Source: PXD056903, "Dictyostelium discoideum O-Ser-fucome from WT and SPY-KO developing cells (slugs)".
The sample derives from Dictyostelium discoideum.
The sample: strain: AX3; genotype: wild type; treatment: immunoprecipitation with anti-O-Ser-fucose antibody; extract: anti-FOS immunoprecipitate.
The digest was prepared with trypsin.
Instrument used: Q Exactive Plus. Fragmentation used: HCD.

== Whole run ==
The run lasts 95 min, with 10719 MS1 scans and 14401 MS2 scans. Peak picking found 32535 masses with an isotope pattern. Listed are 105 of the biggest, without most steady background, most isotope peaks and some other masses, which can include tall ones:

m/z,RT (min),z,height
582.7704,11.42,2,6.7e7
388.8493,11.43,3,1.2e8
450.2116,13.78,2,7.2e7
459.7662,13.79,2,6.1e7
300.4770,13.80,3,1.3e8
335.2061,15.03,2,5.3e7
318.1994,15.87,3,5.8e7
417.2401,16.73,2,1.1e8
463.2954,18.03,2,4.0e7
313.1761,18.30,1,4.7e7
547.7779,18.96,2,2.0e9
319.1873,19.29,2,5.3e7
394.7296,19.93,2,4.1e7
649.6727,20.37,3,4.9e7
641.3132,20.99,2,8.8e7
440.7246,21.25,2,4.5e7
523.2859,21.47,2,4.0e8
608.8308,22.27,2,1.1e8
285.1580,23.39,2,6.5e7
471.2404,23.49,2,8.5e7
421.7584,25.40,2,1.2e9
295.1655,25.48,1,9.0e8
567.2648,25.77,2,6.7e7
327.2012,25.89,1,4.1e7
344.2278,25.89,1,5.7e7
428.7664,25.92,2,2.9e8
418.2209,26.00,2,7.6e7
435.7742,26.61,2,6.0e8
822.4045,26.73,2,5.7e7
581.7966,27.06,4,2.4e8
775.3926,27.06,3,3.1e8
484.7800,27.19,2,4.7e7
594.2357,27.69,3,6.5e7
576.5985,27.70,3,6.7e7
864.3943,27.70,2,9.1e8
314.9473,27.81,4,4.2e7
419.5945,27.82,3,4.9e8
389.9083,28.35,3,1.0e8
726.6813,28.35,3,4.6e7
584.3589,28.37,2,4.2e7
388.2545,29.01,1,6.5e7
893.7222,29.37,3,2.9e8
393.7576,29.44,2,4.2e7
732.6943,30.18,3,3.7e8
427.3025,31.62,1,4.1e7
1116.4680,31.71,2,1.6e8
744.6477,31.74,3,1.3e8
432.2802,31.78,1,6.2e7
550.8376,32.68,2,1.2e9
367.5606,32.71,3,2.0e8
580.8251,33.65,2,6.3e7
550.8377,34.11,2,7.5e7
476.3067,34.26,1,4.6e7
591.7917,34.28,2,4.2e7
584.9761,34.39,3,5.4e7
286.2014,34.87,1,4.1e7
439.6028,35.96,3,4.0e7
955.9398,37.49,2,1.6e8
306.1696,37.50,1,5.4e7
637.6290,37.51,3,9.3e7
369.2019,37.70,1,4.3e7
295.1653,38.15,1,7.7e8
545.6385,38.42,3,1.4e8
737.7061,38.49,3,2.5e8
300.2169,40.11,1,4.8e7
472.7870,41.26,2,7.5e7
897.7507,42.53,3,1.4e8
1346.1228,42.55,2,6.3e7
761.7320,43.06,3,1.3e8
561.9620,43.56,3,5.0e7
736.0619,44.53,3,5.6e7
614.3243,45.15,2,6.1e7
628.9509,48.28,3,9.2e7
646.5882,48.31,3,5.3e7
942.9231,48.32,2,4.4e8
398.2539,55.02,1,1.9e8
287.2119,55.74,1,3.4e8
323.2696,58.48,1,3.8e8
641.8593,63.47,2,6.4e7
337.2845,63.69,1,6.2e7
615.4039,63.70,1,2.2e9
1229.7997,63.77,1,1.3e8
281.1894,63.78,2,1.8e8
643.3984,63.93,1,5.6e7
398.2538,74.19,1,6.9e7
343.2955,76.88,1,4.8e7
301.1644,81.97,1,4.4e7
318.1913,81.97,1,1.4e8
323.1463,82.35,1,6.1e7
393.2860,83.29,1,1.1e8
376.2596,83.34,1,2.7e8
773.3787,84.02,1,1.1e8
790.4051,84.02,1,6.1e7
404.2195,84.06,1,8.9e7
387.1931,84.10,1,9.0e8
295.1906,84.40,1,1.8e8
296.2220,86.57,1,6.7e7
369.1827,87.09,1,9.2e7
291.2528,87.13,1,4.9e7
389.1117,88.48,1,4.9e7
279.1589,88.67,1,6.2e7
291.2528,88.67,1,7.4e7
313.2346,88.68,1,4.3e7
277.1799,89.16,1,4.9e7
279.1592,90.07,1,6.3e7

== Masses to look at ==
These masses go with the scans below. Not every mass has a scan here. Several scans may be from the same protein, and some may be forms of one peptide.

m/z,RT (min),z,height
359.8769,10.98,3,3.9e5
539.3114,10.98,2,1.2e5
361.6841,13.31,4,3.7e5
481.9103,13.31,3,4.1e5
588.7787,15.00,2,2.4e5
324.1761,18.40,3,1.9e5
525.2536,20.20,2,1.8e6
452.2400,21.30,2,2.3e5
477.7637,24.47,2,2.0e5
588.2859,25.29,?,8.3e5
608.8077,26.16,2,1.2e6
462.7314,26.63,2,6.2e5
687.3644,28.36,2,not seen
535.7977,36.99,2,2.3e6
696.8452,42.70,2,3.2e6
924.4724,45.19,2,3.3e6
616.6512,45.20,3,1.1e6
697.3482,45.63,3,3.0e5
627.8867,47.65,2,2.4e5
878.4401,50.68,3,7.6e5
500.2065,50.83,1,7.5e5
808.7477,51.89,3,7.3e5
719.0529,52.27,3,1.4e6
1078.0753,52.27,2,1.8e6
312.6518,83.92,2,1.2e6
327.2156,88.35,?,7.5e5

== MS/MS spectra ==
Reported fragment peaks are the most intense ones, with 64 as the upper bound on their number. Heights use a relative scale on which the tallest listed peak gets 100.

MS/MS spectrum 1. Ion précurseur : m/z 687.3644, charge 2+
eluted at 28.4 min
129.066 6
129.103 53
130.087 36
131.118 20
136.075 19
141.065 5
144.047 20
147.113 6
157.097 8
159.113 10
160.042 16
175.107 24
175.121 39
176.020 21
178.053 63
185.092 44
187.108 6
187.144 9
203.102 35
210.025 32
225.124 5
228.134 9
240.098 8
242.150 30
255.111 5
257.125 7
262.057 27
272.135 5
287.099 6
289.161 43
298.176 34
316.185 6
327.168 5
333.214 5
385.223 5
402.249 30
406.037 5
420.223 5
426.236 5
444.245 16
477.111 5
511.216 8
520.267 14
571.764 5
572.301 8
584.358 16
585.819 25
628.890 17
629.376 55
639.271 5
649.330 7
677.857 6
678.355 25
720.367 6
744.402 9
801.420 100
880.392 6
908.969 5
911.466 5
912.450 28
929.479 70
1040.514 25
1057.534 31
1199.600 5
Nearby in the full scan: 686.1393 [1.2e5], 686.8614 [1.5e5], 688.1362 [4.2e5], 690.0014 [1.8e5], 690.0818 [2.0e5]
Shortlist:
- TTLQQGDNLLNR via the M+1 peak - high
Fragment ions:
- 175.107: a(2)
- 175.121: y(1)
- 185.092: b(2)-H2O
- 203.102: b(2)
- 228.134: int(NL)
- 242.150: int(LQ)
- 257.125: int(QQ)
- 272.135: y(2)-NH3
- 287.099: int(GDN)
- 289.161: y(2)
- 298.176: b(3)-H2O
- 316.185: b(3)
- 385.223: y(3)-NH3
- 402.249: y(3)
- 426.236: b(4)-H2O
- 444.245: b(4)
- 520.267: y(9)-H2O^2
- 572.301: b(5)
- 585.819: y(10)^2
- 629.376: y(5)
- 677.857: precursor-H2O^2
- 678.355: precursor-NH3^2
- 744.402: y(6)
- 801.420: y(7)
- 911.466: y(8)-H2O
- 912.450: y(8)-NH3
- 929.479: y(8)
- 1040.514: y(9)-NH3
- 1057.534: y(9)

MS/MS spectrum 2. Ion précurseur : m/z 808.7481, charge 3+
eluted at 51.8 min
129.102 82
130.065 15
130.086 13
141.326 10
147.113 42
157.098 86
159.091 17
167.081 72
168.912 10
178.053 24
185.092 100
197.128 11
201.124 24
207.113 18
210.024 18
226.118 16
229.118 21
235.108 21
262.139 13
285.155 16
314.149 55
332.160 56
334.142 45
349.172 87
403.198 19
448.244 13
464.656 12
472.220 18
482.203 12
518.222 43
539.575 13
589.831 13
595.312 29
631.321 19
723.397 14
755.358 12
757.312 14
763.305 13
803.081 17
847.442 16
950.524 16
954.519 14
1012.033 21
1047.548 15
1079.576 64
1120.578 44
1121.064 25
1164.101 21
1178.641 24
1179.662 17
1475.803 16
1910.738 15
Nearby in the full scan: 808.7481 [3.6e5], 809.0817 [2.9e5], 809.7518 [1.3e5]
Shortlist:
- PSFADLTTENGLVELNKFVSDK - high
Fragment ions:
- 129.102: y(1)-H2O
- 130.086: y(1)-NH3
- 147.113: y(1)
- 157.098: a(2)
- 167.081: b(2)-H2O
- 185.092: b(2)
- 201.124: int(DL-CO)
- 207.113: int(SF-CO)
- 229.118: int(DL)
- 235.108: int(SF)
- 262.139: y(2)
- 285.155: int(NGL)
- 314.149: b(3)-H2O
- 332.160: b(3)
- 334.142: int(FAD)
- 349.172: y(3)
- 403.198: b(4)
- 448.244: y(4)
- 518.222: b(5)
- 589.831: y(10)^2
- 595.312: y(5)
- 631.321: b(6)
- 723.397: y(6)
- 803.081: precursor-NH3^3
- 950.524: y(8)
- 1079.576: y(9)
- 1120.578: y(20)^2
- 1164.101: y(21)^2
- 1178.641: y(10)

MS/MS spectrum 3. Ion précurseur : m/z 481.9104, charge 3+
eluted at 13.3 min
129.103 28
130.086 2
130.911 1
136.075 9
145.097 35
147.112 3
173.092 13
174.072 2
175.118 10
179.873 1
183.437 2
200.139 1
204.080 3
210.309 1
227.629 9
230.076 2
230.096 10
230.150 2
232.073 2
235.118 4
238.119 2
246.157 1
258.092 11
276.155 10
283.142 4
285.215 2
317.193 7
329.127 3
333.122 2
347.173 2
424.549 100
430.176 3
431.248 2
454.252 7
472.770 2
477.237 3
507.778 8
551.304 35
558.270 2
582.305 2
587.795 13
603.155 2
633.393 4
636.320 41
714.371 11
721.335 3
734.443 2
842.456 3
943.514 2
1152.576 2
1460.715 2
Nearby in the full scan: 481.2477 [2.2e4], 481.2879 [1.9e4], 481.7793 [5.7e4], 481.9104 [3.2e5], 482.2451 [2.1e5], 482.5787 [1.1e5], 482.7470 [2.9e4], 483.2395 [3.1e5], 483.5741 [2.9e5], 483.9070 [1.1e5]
Shortlist:
- TAPC(cam)ATKYPHAAR - high
Fragment ions:
- 136.075: imm. Y
- 145.097: a(2)
- 173.092: b(2)
- 175.118: y(1)
- 204.080: int(C(cam)A-CO)
- 227.629: y(4)^2
- 230.096: int(PC(cam)-CO)
- 230.150: int(TK)
- 232.073: int(C(cam)A)
- 235.118: int(PH)
- 246.157: y(2)
- 258.092: int(PC(cam))
- 276.155: y(5)^2
- 317.193: y(3)
- 329.127: int(APC(cam))
- 333.122: int(C(cam)AT)
- 424.549: y(11)^3
- 430.176: b(4)
- 454.252: y(4)
- 507.778: y(9)^2
- 551.304: y(5)
- 558.270: int(PC(cam)ATK)
- 587.795: y(10)^2
- 636.320: y(11)^2
- 714.371: y(6)
- 721.335: int(PC(cam)ATKY)
- 842.456: y(7)
- 943.514: y(8)

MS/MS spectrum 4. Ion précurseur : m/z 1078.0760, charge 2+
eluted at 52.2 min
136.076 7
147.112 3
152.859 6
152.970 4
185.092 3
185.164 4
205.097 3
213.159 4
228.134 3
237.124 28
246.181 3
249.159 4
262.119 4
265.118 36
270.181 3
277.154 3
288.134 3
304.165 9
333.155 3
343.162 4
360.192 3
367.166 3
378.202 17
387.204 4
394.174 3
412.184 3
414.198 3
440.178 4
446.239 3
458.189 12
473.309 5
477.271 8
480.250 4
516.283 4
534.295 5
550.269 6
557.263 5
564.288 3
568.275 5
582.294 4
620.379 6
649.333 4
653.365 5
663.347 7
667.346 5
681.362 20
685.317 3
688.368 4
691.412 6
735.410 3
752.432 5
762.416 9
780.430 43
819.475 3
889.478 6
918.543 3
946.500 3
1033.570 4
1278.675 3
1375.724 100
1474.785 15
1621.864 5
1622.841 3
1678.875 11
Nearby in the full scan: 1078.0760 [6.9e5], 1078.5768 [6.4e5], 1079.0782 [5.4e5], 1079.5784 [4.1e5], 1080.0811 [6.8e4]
Shortlist:
- TYIVGFVPSSADVQAFNLVK - high
Fragment ions:
- 136.076: imm. Y
- 147.112: y(1)
- 185.092: int(PS)
- 185.164: int(IV-CO)
- 205.097: int(GF)
- 213.159: int(IV)
- 228.134: int(VQ)
- 237.124: a(2)
- 246.181: y(2)
- 249.159: int(YI-CO)
- 262.119: int(FN)
- 265.118: b(2)
- 270.181: int(IVG)
- 277.154: int(YI)
- 304.165: int(VGF)
- 333.155: int(AFN)
- 343.162: int(DVQ)
- 360.192: b(3)-H2O
- 378.202: b(3)
- 414.198: int(ADVQ)
- 446.239: int(VQAF)
- 458.189: int(PSSAD)
- 473.309: y(4)
- 477.271: b(4)
- 516.283: b(5)-H2O
- 534.295: b(5)
- 620.379: y(5)
- 653.365: a(6)
- 663.347: b(6)-H2O
- 681.362: b(6)
- 688.368: y(13)^2
- 691.412: y(6)
- 752.432: a(7)
- 762.416: b(7)-H2O
- 780.430: b(7)
- 819.475: y(7)
- 889.478: y(17)^2
- 918.543: y(8)
- 946.500: b(9)-H2O
- 1033.570: y(9)
- 1278.675: y(12)
- 1375.724: y(13)
- 1474.785: y(14)
- 1621.864: y(15)
- 1678.875: y(16)

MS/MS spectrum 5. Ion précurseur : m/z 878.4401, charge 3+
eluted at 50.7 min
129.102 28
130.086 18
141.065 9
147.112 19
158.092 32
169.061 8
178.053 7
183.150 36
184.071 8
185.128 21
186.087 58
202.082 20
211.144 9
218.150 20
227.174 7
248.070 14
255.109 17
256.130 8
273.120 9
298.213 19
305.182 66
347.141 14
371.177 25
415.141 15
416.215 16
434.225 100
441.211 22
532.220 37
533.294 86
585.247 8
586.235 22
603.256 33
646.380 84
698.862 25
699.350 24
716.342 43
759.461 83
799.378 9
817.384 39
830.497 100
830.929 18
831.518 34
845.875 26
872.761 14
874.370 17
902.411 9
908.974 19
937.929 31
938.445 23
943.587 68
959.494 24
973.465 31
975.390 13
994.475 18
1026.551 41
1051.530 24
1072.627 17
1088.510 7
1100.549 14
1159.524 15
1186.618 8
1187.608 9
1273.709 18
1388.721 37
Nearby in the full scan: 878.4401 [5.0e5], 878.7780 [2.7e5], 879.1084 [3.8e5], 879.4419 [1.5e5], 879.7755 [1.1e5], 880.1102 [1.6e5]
Shortlist:
- NASC(cam)VALTGVNSADSNELALLVESAK - high
Fragment ions:
- 129.102: y(1)-H2O
- 130.086: y(1)-NH3
- 147.112: y(1)
- 158.092: a(2)
- 169.061: b(2)-NH3
- 184.071: int(NS-H2O)
- 185.128: int(AL)
- 186.087: b(2)
- 202.082: int(NS)
- 218.150: y(2)
- 227.174: int(LL)
- 248.070: int(SC(cam))
- 255.109: b(3)-H2O
- 273.120: b(3)
- 298.213: int(LAL)
- 305.182: y(3)
- 347.141: int(SC(cam)V)
- 415.141: b(4)-H2O
- 416.215: y(4)-H2O
- 434.225: y(4)
- 532.220: b(5)
- 533.294: y(5)
- 585.247: b(6)-H2O
- 586.235: b(6)-NH3
- 603.256: b(6)
- 646.380: y(6)
- 716.342: b(7)
- 759.461: y(7)
- 799.378: b(8)-H2O
- 817.384: b(8)
- 830.497: y(8)
- 830.929: y(16)^2
- 872.761: precursor-NH3^3
- 908.974: y(18)^2
- 943.587: y(9)
- 959.494: y(19)^2
- 973.465: b(10)
- 1072.627: y(10)
- 1273.709: y(12)
- 1388.721: y(13)

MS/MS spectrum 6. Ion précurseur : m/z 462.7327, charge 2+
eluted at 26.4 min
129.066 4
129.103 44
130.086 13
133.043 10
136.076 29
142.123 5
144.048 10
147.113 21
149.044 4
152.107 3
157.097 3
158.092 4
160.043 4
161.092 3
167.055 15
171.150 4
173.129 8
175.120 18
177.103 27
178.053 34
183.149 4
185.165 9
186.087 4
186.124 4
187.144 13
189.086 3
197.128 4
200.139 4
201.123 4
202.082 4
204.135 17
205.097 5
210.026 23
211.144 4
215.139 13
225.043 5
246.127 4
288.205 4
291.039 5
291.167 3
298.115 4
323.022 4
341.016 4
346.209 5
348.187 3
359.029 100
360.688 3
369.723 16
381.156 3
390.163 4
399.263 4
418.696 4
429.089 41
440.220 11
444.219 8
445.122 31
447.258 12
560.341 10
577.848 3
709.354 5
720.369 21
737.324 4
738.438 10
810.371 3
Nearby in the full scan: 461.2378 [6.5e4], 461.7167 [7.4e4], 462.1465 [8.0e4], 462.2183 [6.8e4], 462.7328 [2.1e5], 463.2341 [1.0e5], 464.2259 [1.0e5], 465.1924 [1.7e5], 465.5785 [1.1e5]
Shortlist:
- GFC(cam)LTGAAK - high
Fragment ions:
- 129.103: y(1)-H2O
- 130.086: y(1)-NH3
- 133.043: imm. C(cam)
- 147.113: y(1)
- 177.103: a(2)
- 200.139: y(2)-H2O
- 201.123: y(2)-NH3
- 205.097: b(2)
- 346.209: y(4)
- 360.688: y(7)^2
- 447.258: y(5)
- 560.341: y(6)
- 720.369: y(7)

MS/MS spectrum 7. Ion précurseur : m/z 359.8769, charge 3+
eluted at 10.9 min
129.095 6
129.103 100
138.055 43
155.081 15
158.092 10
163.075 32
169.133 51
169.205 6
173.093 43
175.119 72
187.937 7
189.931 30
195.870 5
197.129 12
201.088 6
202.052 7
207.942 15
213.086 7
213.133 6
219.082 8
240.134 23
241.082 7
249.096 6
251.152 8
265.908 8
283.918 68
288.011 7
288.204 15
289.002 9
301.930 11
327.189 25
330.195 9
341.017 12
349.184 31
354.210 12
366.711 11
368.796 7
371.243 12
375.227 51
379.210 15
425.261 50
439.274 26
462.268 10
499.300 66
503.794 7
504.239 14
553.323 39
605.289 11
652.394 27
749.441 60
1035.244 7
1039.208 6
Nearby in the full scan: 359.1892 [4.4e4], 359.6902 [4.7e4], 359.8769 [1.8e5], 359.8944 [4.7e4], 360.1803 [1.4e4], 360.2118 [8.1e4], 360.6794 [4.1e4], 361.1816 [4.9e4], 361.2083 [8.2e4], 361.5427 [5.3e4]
Shortlist:
- AEKPVQHLR - high
Fragment ions:
- 158.092: y(1)-NH3
- 173.093: a(2)
- 175.119: y(1)
- 201.088: b(2)
- 213.133: y(3)^2
- 288.204: y(2)
- 327.189: b(6)^2
- 366.711: y(6)-NH3^2
- 375.227: y(6)^2
- 379.210: int(QHL)
- 425.261: y(3)
- 439.274: y(7)^2
- 503.794: y(8)^2
- 553.323: y(4)
- 652.394: y(5)
- 749.441: y(6)

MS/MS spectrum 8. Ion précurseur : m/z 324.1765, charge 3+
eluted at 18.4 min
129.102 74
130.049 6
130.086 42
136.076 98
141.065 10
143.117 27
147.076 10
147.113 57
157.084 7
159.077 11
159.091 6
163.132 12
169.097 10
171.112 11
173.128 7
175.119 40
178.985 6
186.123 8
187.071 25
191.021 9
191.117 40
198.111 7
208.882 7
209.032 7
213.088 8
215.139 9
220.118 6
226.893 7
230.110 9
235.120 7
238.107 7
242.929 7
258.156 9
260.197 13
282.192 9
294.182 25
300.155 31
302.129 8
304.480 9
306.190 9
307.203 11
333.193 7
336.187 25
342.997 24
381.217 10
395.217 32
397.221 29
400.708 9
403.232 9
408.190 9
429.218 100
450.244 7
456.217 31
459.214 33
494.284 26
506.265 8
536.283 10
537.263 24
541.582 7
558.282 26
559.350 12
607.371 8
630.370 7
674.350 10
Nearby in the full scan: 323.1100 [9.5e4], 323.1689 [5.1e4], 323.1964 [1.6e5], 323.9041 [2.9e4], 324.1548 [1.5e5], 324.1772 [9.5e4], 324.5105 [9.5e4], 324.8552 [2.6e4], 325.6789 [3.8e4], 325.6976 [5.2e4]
Shortlist:
- LGELVHM(ox)R - high
Fragment ions:
- 143.117: a(2)
- 171.112: b(2)
- 175.119: y(1)
- 198.111: y(3)-CH4SO^2
- 230.110: y(3)^2
- 258.156: y(2)-CH4SO
- 300.155: b(3)
- 336.187: y(5)^2
- 395.217: y(3)-CH4SO
- 397.221: y(7)-CH4SO^2
- 400.708: y(6)^2
- 429.218: y(7)^2
- 459.214: y(3)
- 494.284: y(4)-CH4SO
- 558.282: y(4)
- 607.371: y(5)-CH4SO

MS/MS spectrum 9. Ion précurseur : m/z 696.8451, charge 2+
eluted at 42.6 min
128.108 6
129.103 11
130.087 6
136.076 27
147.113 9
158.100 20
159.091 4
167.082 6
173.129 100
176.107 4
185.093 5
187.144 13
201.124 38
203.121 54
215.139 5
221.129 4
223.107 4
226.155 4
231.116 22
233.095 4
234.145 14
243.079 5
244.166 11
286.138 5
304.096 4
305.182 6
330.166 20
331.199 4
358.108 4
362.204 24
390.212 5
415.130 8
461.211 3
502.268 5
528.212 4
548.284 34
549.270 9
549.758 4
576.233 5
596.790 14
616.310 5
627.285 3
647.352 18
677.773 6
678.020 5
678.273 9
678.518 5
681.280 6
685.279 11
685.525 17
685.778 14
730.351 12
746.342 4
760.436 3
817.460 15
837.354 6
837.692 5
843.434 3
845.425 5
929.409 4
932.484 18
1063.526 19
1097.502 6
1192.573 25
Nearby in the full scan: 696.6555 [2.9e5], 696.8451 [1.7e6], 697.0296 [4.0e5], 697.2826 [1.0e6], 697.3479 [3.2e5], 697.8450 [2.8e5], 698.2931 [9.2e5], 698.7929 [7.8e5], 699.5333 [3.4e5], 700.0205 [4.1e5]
Shortlist:
- SIEMDGLVWGASK - high
Fragment ions:
- 129.103: y(1)-H2O
- 130.087: y(1)-NH3
- 147.113: y(1)
- 159.091: imm. W
- 173.129: a(2)
- 201.124: b(2)
- 234.145: y(2)
- 286.138: int(DGL)
- 304.096: int(MDG)
- 305.182: y(3)
- 330.166: b(3)
- 362.204: y(4)
- 461.211: b(4)
- 548.284: y(5)
- 576.233: b(5)
- 596.790: y(11)^2
- 647.352: y(6)
- 746.342: b(7)
- 760.436: y(7)
- 817.460: y(8)
- 932.484: y(9)
- 1063.526: y(10)
- 1192.573: y(11)

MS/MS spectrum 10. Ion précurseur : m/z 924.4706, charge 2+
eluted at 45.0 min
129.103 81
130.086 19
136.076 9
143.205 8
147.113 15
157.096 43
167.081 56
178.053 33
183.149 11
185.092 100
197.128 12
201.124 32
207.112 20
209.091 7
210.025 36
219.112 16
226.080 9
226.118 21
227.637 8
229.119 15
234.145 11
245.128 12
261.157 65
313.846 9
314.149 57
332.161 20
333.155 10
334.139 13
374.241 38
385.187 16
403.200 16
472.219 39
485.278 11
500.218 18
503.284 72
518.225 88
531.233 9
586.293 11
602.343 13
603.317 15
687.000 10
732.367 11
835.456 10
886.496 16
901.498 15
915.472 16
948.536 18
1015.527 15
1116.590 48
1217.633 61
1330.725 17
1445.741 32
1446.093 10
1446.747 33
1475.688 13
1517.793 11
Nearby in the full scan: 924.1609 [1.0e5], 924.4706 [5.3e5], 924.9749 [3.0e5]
Relative to scan 2, this peptide measures about 576.30 Da lighter. Shared peaks include that scan's b(2), b(3), b(4), b(5) and y(1). Moved by the same mass: that scan's y(9) to 503.284 (y(4) here), y(10) to 602.343 (y(5) here).
Shortlist:
- PSFADLTTENGLVELNK - high
Fragment ions:
- 129.103: y(1)-H2O
- 130.086: y(1)-NH3
- 147.113: y(1)
- 157.096: a(2)
- 167.081: b(2)-H2O
- 185.092: b(2)
- 201.124: int(DL-CO)
- 219.112: int(FA)
- 229.119: int(DL)
- 261.157: y(2)
- 314.149: b(3)-H2O
- 332.161: b(3)
- 334.139: int(FAD)
- 374.241: y(3)
- 385.187: b(4)-H2O
- 403.200: b(4)
- 485.278: y(4)-H2O
- 500.218: b(5)-H2O
- 503.284: y(4)
- 518.225: b(5)
- 602.343: y(5)
- 732.367: b(7)
- 886.496: y(8)
- 915.472: precursor-H2O^2
- 1015.527: y(9)
- 1116.590: y(10)
- 1217.633: y(11)
- 1330.725: y(12)
- 1445.741: y(13)
- 1446.747: y(13)+i

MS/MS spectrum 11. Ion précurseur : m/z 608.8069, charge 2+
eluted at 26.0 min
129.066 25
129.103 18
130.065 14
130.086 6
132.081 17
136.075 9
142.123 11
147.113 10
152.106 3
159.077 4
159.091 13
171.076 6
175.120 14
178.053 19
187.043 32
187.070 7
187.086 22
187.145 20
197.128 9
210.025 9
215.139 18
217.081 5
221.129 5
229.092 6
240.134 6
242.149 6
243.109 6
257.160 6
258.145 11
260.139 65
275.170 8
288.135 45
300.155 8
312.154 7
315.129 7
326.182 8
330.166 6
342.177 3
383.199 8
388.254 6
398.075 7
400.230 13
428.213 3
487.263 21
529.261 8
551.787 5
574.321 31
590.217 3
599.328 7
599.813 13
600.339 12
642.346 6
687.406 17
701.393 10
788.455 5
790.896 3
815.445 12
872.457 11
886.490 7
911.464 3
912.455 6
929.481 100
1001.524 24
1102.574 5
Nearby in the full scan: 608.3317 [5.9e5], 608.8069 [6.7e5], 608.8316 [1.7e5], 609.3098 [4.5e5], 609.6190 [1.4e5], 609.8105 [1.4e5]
Shortlist:
- TWGGNTLSGPAR - high
Fragment ions:
- 159.091: imm. W
- 175.120: y(1)
- 229.092: int(GGN)
- 240.134: int(LSG-H2O)
- 258.145: int(LSG)
- 260.139: a(2)
- 288.135: b(2)
- 326.182: y(3)-NH3
- 383.199: y(4)-NH3
- 400.230: y(4)
- 428.213: y(9)-NH3^2
- 487.263: y(5)
- 600.339: y(6)
- 701.393: y(7)
- 815.445: y(8)
- 872.457: y(9)
- 911.464: y(10)-H2O
- 912.455: y(10)-NH3
- 929.481: y(10)
Likely interfering peptide: LTDAQIGEIQK, 2+, precursor 608.33. Ions: y(1) 147.113, b(2) 215.139, y(2) 275.170, b(3) 330.166, y(3) 388.254, b(5) 529.261, y(5) 574.321, b(6) 642.346, y(6) 687.406, y(9) 1001.524, y(10) 1102.574

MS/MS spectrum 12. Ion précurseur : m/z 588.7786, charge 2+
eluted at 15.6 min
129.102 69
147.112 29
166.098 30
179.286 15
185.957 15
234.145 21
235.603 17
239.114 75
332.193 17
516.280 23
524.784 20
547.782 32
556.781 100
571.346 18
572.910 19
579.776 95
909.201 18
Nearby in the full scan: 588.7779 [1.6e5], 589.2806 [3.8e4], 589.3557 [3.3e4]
Shortlist: no confident match

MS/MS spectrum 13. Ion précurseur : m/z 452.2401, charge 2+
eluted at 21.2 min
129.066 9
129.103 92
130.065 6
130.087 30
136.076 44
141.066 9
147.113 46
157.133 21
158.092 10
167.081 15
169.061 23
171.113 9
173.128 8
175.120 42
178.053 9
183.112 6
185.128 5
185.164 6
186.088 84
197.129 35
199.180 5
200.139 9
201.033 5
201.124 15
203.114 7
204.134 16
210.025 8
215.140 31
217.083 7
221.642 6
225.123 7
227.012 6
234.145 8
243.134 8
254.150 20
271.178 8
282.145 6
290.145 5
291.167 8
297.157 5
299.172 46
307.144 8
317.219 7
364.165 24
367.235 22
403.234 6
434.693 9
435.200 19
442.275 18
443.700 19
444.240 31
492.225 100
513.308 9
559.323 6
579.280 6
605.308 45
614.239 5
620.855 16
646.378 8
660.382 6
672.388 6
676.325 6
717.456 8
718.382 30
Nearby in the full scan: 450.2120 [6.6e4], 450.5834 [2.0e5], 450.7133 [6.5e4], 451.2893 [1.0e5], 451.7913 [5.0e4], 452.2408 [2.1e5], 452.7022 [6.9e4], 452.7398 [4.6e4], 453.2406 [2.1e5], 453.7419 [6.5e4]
Shortlist:
- ANLLGAGC(cam)K - high
Fragment ions:
- 129.066: int(GA)
- 129.103: y(1)-H2O
- 130.087: y(1)-NH3
- 147.113: y(1)
- 158.092: a(2)
- 169.061: b(2)-NH3
- 171.113: int(LG)
- 186.088: b(2)
- 271.178: a(3)
- 282.145: b(3)-NH3
- 299.172: b(3)
- 307.144: y(2)
- 364.165: y(3)
- 435.200: y(4)
- 492.225: y(5)
- 605.308: y(6)

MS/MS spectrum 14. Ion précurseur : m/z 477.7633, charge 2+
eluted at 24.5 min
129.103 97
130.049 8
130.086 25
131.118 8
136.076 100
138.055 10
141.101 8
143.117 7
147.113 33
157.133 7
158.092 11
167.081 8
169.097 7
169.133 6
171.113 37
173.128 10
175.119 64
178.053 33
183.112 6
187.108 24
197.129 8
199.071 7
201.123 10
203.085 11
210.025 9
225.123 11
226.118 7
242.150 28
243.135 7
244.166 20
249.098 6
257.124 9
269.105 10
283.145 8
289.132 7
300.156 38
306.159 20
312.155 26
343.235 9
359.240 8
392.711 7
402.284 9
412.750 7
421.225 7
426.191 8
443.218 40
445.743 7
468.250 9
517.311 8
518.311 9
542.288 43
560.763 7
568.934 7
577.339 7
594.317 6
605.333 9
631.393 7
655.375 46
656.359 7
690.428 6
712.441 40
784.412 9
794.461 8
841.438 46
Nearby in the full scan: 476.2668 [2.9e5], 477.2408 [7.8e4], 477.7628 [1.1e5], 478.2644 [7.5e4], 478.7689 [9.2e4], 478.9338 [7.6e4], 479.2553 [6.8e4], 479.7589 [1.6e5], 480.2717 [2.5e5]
Relative to scan 8, the neutral mass is about 16.00 Da lighter. The peaks in common include that scan's b(2), b(3) and y(1). Moved by the same mass, divided by the ion's charge: that scan's y(3) to 443.218, y(4) to 542.288, y(6)^2 to 392.711, y(7)^2 to 421.225.
Shortlist:
- LGELVHMR - high
Fragment ions:
- 143.117: a(2)
- 158.092: y(1)-NH3
- 171.113: b(2)
- 175.119: y(1)
- 289.132: y(2)-NH3
- 300.156: b(3)
- 306.159: y(2)
- 392.711: y(6)^2
- 421.225: y(7)^2
- 426.191: y(3)-NH3
- 443.218: y(3)
- 542.288: y(4)
- 655.375: y(5)
- 784.412: y(6)
- 841.438: y(7)

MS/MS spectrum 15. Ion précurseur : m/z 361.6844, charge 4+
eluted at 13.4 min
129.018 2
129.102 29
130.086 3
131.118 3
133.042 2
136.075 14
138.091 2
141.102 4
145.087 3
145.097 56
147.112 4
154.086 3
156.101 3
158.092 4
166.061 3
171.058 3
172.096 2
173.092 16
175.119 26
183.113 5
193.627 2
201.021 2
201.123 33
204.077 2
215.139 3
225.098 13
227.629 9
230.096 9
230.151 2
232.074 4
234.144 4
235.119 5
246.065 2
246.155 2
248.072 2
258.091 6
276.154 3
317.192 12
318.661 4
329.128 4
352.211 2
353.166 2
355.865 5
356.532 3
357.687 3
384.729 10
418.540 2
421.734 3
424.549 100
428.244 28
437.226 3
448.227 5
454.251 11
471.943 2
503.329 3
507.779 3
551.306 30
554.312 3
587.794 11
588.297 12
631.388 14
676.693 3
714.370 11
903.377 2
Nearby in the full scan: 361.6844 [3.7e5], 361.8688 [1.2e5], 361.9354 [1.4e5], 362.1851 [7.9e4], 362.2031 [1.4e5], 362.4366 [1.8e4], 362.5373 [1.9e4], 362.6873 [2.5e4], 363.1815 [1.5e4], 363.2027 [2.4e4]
The same neutral mass as scan 3, at another charge and at about the same time. Shared peaks include scan 3's y(4), y(4)^2, y(5), y(5)^2, y(6), y(9)^2, y(10)^2 and y(11)^3.
Shortlist:
- TAPC(cam)ATKYPHAAR - high
Fragment ions:
- 133.042: imm. C(cam)
- 136.075: imm. Y
- 145.097: a(2)
- 158.092: y(1)-NH3
- 173.092: b(2)
- 175.119: y(1)
- 227.629: y(4)^2
- 230.096: int(PC(cam)-CO)
- 230.151: int(TK)
- 232.074: int(C(cam)A)
- 235.119: int(PH)
- 246.155: y(2)
- 258.091: int(PC(cam))
- 276.154: y(5)^2
- 317.192: y(3)
- 318.661: y(11)^4
- 329.128: int(APC(cam))
- 357.687: y(6)^2
- 421.734: y(7)^2
- 424.549: y(11)^3
- 437.226: y(4)-NH3
- 448.227: y(12)^3
- 454.251: y(4)
- 507.779: y(9)^2
- 551.306: y(5)
- 587.794: y(10)^2
- 588.297: y(10)^2+i
- 714.370: y(6)

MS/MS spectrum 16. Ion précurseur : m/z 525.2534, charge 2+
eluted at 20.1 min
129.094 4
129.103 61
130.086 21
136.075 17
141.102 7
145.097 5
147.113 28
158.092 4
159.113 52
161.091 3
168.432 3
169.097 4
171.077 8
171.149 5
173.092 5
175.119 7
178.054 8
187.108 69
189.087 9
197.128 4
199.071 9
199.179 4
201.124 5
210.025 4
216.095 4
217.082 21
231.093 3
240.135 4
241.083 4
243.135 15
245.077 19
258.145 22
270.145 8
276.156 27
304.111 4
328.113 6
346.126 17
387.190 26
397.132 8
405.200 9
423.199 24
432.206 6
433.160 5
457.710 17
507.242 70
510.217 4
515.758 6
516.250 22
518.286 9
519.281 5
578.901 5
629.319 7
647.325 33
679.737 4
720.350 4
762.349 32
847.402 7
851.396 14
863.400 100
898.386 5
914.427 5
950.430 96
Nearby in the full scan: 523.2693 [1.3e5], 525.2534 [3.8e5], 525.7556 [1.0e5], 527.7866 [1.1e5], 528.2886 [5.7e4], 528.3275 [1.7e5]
Shortlist:
- VSTDELEEK - high
Fragment ions:
- 129.103: y(1)-H2O
- 130.086: y(1)-NH3
- 147.113: y(1)
- 159.113: a(2)
- 161.091: int(ST-CO)
- 169.097: b(2)-H2O
- 171.077: int(ST-H2O)
- 187.108: b(2)
- 189.087: int(ST)
- 199.071: int(TD-H2O)
- 217.082: int(TD)
- 243.135: int(EL)
- 245.077: int(DE)
- 258.145: y(2)-H2O
- 270.145: b(3)-H2O
- 276.156: y(2)
- 328.113: int(TDE-H2O)
- 346.126: int(TDE)
- 387.190: y(3)-H2O
- 405.200: y(3)
- 423.199: y(7)-H2O^2
- 432.206: y(7)^2
- 433.160: int(STDE)
- 516.250: precursor-H2O^2
- 518.286: y(4)
- 629.319: y(5)-H2O
- 647.325: y(5)
- 762.349: y(6)
- 863.400: y(7)
- 950.430: y(8)

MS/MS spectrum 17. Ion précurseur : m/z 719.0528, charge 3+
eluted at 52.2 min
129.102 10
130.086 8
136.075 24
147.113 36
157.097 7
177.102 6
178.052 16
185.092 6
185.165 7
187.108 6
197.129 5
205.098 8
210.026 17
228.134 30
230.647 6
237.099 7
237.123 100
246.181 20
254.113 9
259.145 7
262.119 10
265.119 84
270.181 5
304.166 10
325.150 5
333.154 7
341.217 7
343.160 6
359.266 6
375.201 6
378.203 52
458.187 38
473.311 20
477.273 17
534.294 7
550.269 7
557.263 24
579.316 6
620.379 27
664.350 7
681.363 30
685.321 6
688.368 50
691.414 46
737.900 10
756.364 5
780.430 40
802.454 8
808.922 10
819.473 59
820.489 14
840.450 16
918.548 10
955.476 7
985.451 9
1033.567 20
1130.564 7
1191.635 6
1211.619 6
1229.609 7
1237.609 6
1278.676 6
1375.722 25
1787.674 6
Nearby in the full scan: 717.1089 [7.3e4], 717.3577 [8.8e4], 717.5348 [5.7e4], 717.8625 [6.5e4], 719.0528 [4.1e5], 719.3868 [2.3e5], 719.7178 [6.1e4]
The same neutral mass as scan 4, in a different charge state and at about the same time. Shared peaks include scan 4's y(5), y(6), y(7), y(8), y(9), y(12), y(13) and y(13)^2.
Shortlist:
- TYIVGFVPSSADVQAFNLVK - high
Fragment ions:
- 129.102: y(1)-H2O
- 130.086: y(1)-NH3
- 136.075: imm. Y
- 147.113: y(1)
- 157.097: int(VG)
- 177.102: int(GF-CO)
- 185.092: int(PS)
- 197.129: int(VP)
- 205.098: int(GF)
- 228.134: int(VQ)
- 237.123: a(2)
- 246.181: y(2)
- 262.119: int(FN)
- 265.119: b(2)
- 270.181: int(IVG)
- 304.166: int(VGF)
- 333.154: int(AFN)
- 343.160: int(DVQ)
- 359.266: y(3)
- 375.201: int(FNL)
- 378.203: b(3)
- 458.187: int(PSSAD)
- 473.311: y(4)
- 477.273: b(4)
- 534.294: b(5)
- 620.379: y(5)
- 681.363: b(6)
- 688.368: y(13)^2
- 691.414: y(6)
- 737.900: y(14)^2
- 780.430: b(7)
- 802.454: y(7)-NH3
- 819.473: y(7)
- 918.548: y(8)
- 1033.567: y(9)
- 1191.635: y(11)
- 1237.609: b(12)
- 1278.676: y(12)
- 1375.722: y(13)

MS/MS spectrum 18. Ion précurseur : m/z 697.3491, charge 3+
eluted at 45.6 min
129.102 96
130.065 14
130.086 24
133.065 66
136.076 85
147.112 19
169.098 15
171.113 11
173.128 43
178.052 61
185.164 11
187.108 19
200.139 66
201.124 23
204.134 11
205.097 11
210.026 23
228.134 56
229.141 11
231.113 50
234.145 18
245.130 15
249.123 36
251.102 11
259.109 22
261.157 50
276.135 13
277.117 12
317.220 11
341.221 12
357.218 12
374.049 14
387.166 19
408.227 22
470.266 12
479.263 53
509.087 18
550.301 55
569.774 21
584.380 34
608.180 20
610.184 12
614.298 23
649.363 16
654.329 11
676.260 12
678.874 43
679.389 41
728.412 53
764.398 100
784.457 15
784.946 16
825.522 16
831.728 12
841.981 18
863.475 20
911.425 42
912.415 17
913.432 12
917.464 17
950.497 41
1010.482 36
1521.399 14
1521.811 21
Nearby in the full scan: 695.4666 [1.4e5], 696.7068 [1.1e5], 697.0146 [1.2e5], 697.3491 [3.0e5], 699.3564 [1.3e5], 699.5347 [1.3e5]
Shortlist:
- IKDFEDYVQSVDVAAFNK via the M+2 peak - high
Fragment ions:
- 129.102: y(1)-H2O
- 130.086: y(1)-NH3
- 136.076: imm. Y
- 147.112: y(1)
- 261.157: y(2)
- 357.218: b(3)
- 408.227: y(3)
- 479.263: y(4)
- 550.301: y(5)
- 569.774: b(9)^2
- 649.363: y(6)
- 764.398: y(7)
- 863.475: y(8)
- 911.425: b(7)
- 950.497: y(9)
- 1010.482: b(8)

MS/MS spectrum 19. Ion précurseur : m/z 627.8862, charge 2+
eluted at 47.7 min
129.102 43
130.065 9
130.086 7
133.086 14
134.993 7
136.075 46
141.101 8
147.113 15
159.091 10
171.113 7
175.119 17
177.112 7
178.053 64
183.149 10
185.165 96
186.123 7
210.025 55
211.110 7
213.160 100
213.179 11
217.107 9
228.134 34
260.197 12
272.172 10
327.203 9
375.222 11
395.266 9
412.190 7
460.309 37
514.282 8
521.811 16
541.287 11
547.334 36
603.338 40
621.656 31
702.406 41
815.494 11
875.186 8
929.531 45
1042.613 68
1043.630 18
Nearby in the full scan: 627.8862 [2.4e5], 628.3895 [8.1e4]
Shortlist:
- LVINLVVEDLK - high
Fragment ions:
- 129.102: y(1)-H2O
- 130.086: y(1)-NH3
- 147.113: y(1)
- 185.165: a(2)
- 213.160: b(2)
- 228.134: int(IN)
- 260.197: y(2)
- 327.203: int(VIN)
- 375.222: y(3)
- 521.811: y(9)^2
- 603.338: y(5)
- 702.406: y(6)
- 815.494: y(7)
- 929.531: y(8)
- 1042.613: y(9)

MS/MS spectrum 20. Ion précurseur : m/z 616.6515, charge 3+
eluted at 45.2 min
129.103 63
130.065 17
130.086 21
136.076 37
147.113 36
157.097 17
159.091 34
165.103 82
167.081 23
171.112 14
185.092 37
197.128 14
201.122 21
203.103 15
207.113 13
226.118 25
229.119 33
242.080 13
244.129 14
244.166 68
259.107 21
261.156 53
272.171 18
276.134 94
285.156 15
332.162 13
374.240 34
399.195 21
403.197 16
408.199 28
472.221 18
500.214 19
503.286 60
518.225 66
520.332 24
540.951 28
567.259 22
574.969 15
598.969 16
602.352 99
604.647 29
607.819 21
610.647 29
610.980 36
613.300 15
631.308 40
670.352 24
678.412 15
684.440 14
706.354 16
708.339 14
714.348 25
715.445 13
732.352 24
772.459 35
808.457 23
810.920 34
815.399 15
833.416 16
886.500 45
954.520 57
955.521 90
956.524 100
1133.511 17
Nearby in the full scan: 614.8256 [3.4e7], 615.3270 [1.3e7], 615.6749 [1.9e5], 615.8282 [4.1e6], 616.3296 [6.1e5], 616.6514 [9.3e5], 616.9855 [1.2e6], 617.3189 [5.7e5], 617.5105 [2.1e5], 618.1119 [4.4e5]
The same neutral mass as scan 10, at another charge and at about the same time. Recurring here: scan 10's b(5), b(7), y(1), y(2), y(3), y(4), y(5) and y(8).
Shortlist:
- PSFADLTTENGLVELNK - high
Fragment ions:
- 129.103: y(1)-H2O
- 130.086: y(1)-NH3
- 147.113: y(1)
- 157.097: a(2)
- 167.081: b(2)-H2O
- 171.112: int(GL)
- 185.092: b(2)
- 201.122: int(DL-CO)
- 203.103: int(TT)
- 229.119: int(DL)
- 244.129: y(2)-NH3
- 261.156: y(2)
- 285.156: int(NGL)
- 332.162: b(3)
- 374.240: y(3)
- 403.197: b(4)
- 500.214: b(5)-H2O
- 503.286: y(4)
- 518.225: b(5)
- 602.352: y(5)
- 610.647: precursor-H2O^3
- 610.980: precursor-NH3^3
- 613.300: b(6)-H2O
- 631.308: b(6)
- 714.348: b(7)-H2O
- 732.352: b(7)
- 772.459: y(7)
- 815.399: b(8)-H2O
- 886.500: y(8)
- 1133.511: b(11)

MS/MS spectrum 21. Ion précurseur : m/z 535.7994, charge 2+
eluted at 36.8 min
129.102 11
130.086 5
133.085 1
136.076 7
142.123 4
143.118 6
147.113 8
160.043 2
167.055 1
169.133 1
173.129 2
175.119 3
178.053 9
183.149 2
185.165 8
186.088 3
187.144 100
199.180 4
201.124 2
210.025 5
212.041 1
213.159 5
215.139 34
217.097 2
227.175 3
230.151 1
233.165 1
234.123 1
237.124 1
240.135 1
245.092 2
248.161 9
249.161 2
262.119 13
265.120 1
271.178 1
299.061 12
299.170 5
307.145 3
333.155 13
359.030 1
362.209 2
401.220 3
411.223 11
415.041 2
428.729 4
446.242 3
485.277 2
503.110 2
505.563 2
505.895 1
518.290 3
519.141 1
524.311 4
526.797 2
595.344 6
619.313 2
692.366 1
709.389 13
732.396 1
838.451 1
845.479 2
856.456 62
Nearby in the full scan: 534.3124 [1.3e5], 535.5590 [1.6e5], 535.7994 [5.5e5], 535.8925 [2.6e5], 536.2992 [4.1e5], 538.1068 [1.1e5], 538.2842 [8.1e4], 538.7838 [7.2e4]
Shortlist:
- TLFNALYTK - high
Fragment ions:
- 129.102: y(1)-H2O
- 130.086: y(1)-NH3
- 136.076: imm. Y
- 147.113: y(1)
- 186.088: int(NA)
- 187.144: a(2)
- 215.139: b(2)
- 230.151: y(2)-H2O
- 234.123: int(FN-CO)
- 237.124: int(YT-CO)
- 248.161: y(2)
- 262.119: int(FN)
- 265.120: int(YT)
- 299.170: int(NAL)
- 333.155: int(FNA)
- 362.209: b(3)
- 411.223: y(3)
- 428.729: y(7)^2
- 446.242: int(LFNA)
- 485.277: y(8)^2
- 524.311: y(4)
- 526.797: precursor-H2O^2
- 595.344: y(5)
- 692.366: y(6)-NH3
- 709.389: y(6)
- 838.451: y(7)-H2O
- 856.456: y(7)

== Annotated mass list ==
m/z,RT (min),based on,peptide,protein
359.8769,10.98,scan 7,AEKPVQHLR,rpl7a
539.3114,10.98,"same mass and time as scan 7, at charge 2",AEKPVQHLR,rpl7a
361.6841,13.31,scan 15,TAPC(cam)ATKYPHAAR,efa1B
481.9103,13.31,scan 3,TAPC(cam)ATKYPHAAR,efa1B
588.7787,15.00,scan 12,unlabelled,-
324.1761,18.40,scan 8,LGELVHM(ox)R,rpl7a
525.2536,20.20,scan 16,VSTDELEEK,efa1B
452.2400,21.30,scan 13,ANLLGAGC(cam)K,proS
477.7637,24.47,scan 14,LGELVHMR,rpl7a
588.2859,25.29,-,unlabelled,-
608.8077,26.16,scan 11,TWGGNTLSGPAR,rpl7a
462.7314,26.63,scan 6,GFC(cam)LTGAAK,proS
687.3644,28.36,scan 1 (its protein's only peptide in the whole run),TTLQQGDNLLNR via the M+1 peak,psmD6 (rests on one peptide)
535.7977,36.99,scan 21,TLFNALYTK,rpl7a
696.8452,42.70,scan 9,SIEMDGLVWGASK,efa1B
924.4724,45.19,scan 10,PSFADLTTENGLVELNK,efa1B
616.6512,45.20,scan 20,PSFADLTTENGLVELNK,efa1B
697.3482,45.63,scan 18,IKDFEDYVQSVDVAAFNK via the M+2 peak,efa1B
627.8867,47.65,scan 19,LVINLVVEDLK,efa1B
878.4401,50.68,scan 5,NASC(cam)VALTGVNSADSNELALLVESAK,rpl7a
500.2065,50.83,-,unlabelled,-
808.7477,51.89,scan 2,PSFADLTTENGLVELNKFVSDK,efa1B
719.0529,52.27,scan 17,TYIVGFVPSSADVQAFNLVK,efa1B
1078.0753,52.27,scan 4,TYIVGFVPSSADVQAFNLVK,efa1B
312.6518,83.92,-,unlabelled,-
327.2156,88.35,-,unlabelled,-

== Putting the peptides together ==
- Scans 2, 3, 4, 9, 10, 15, 16, 17, 18, 19 and 20: 8 peptides of Elongation factor 1-beta (efa1B, Q9GRF8). These scans cover residues 2-56, 155-167 and 178-215 of its 216 residues.
- Scans 5, 7, 8, 11, 14 and 21: 5 peptides of Large ribosomal subunit protein eL8 (rpl7a, Q54ZD1). These scans cover residues 41-49, 148-156, 209-242 and 254-265 of its 285 residues.
- Scans 6 and 13: 2 peptides of proline--tRNA ligase (proS, Q54Q07). These scans cover residues 43-51 and 500-508 of its 548 residues.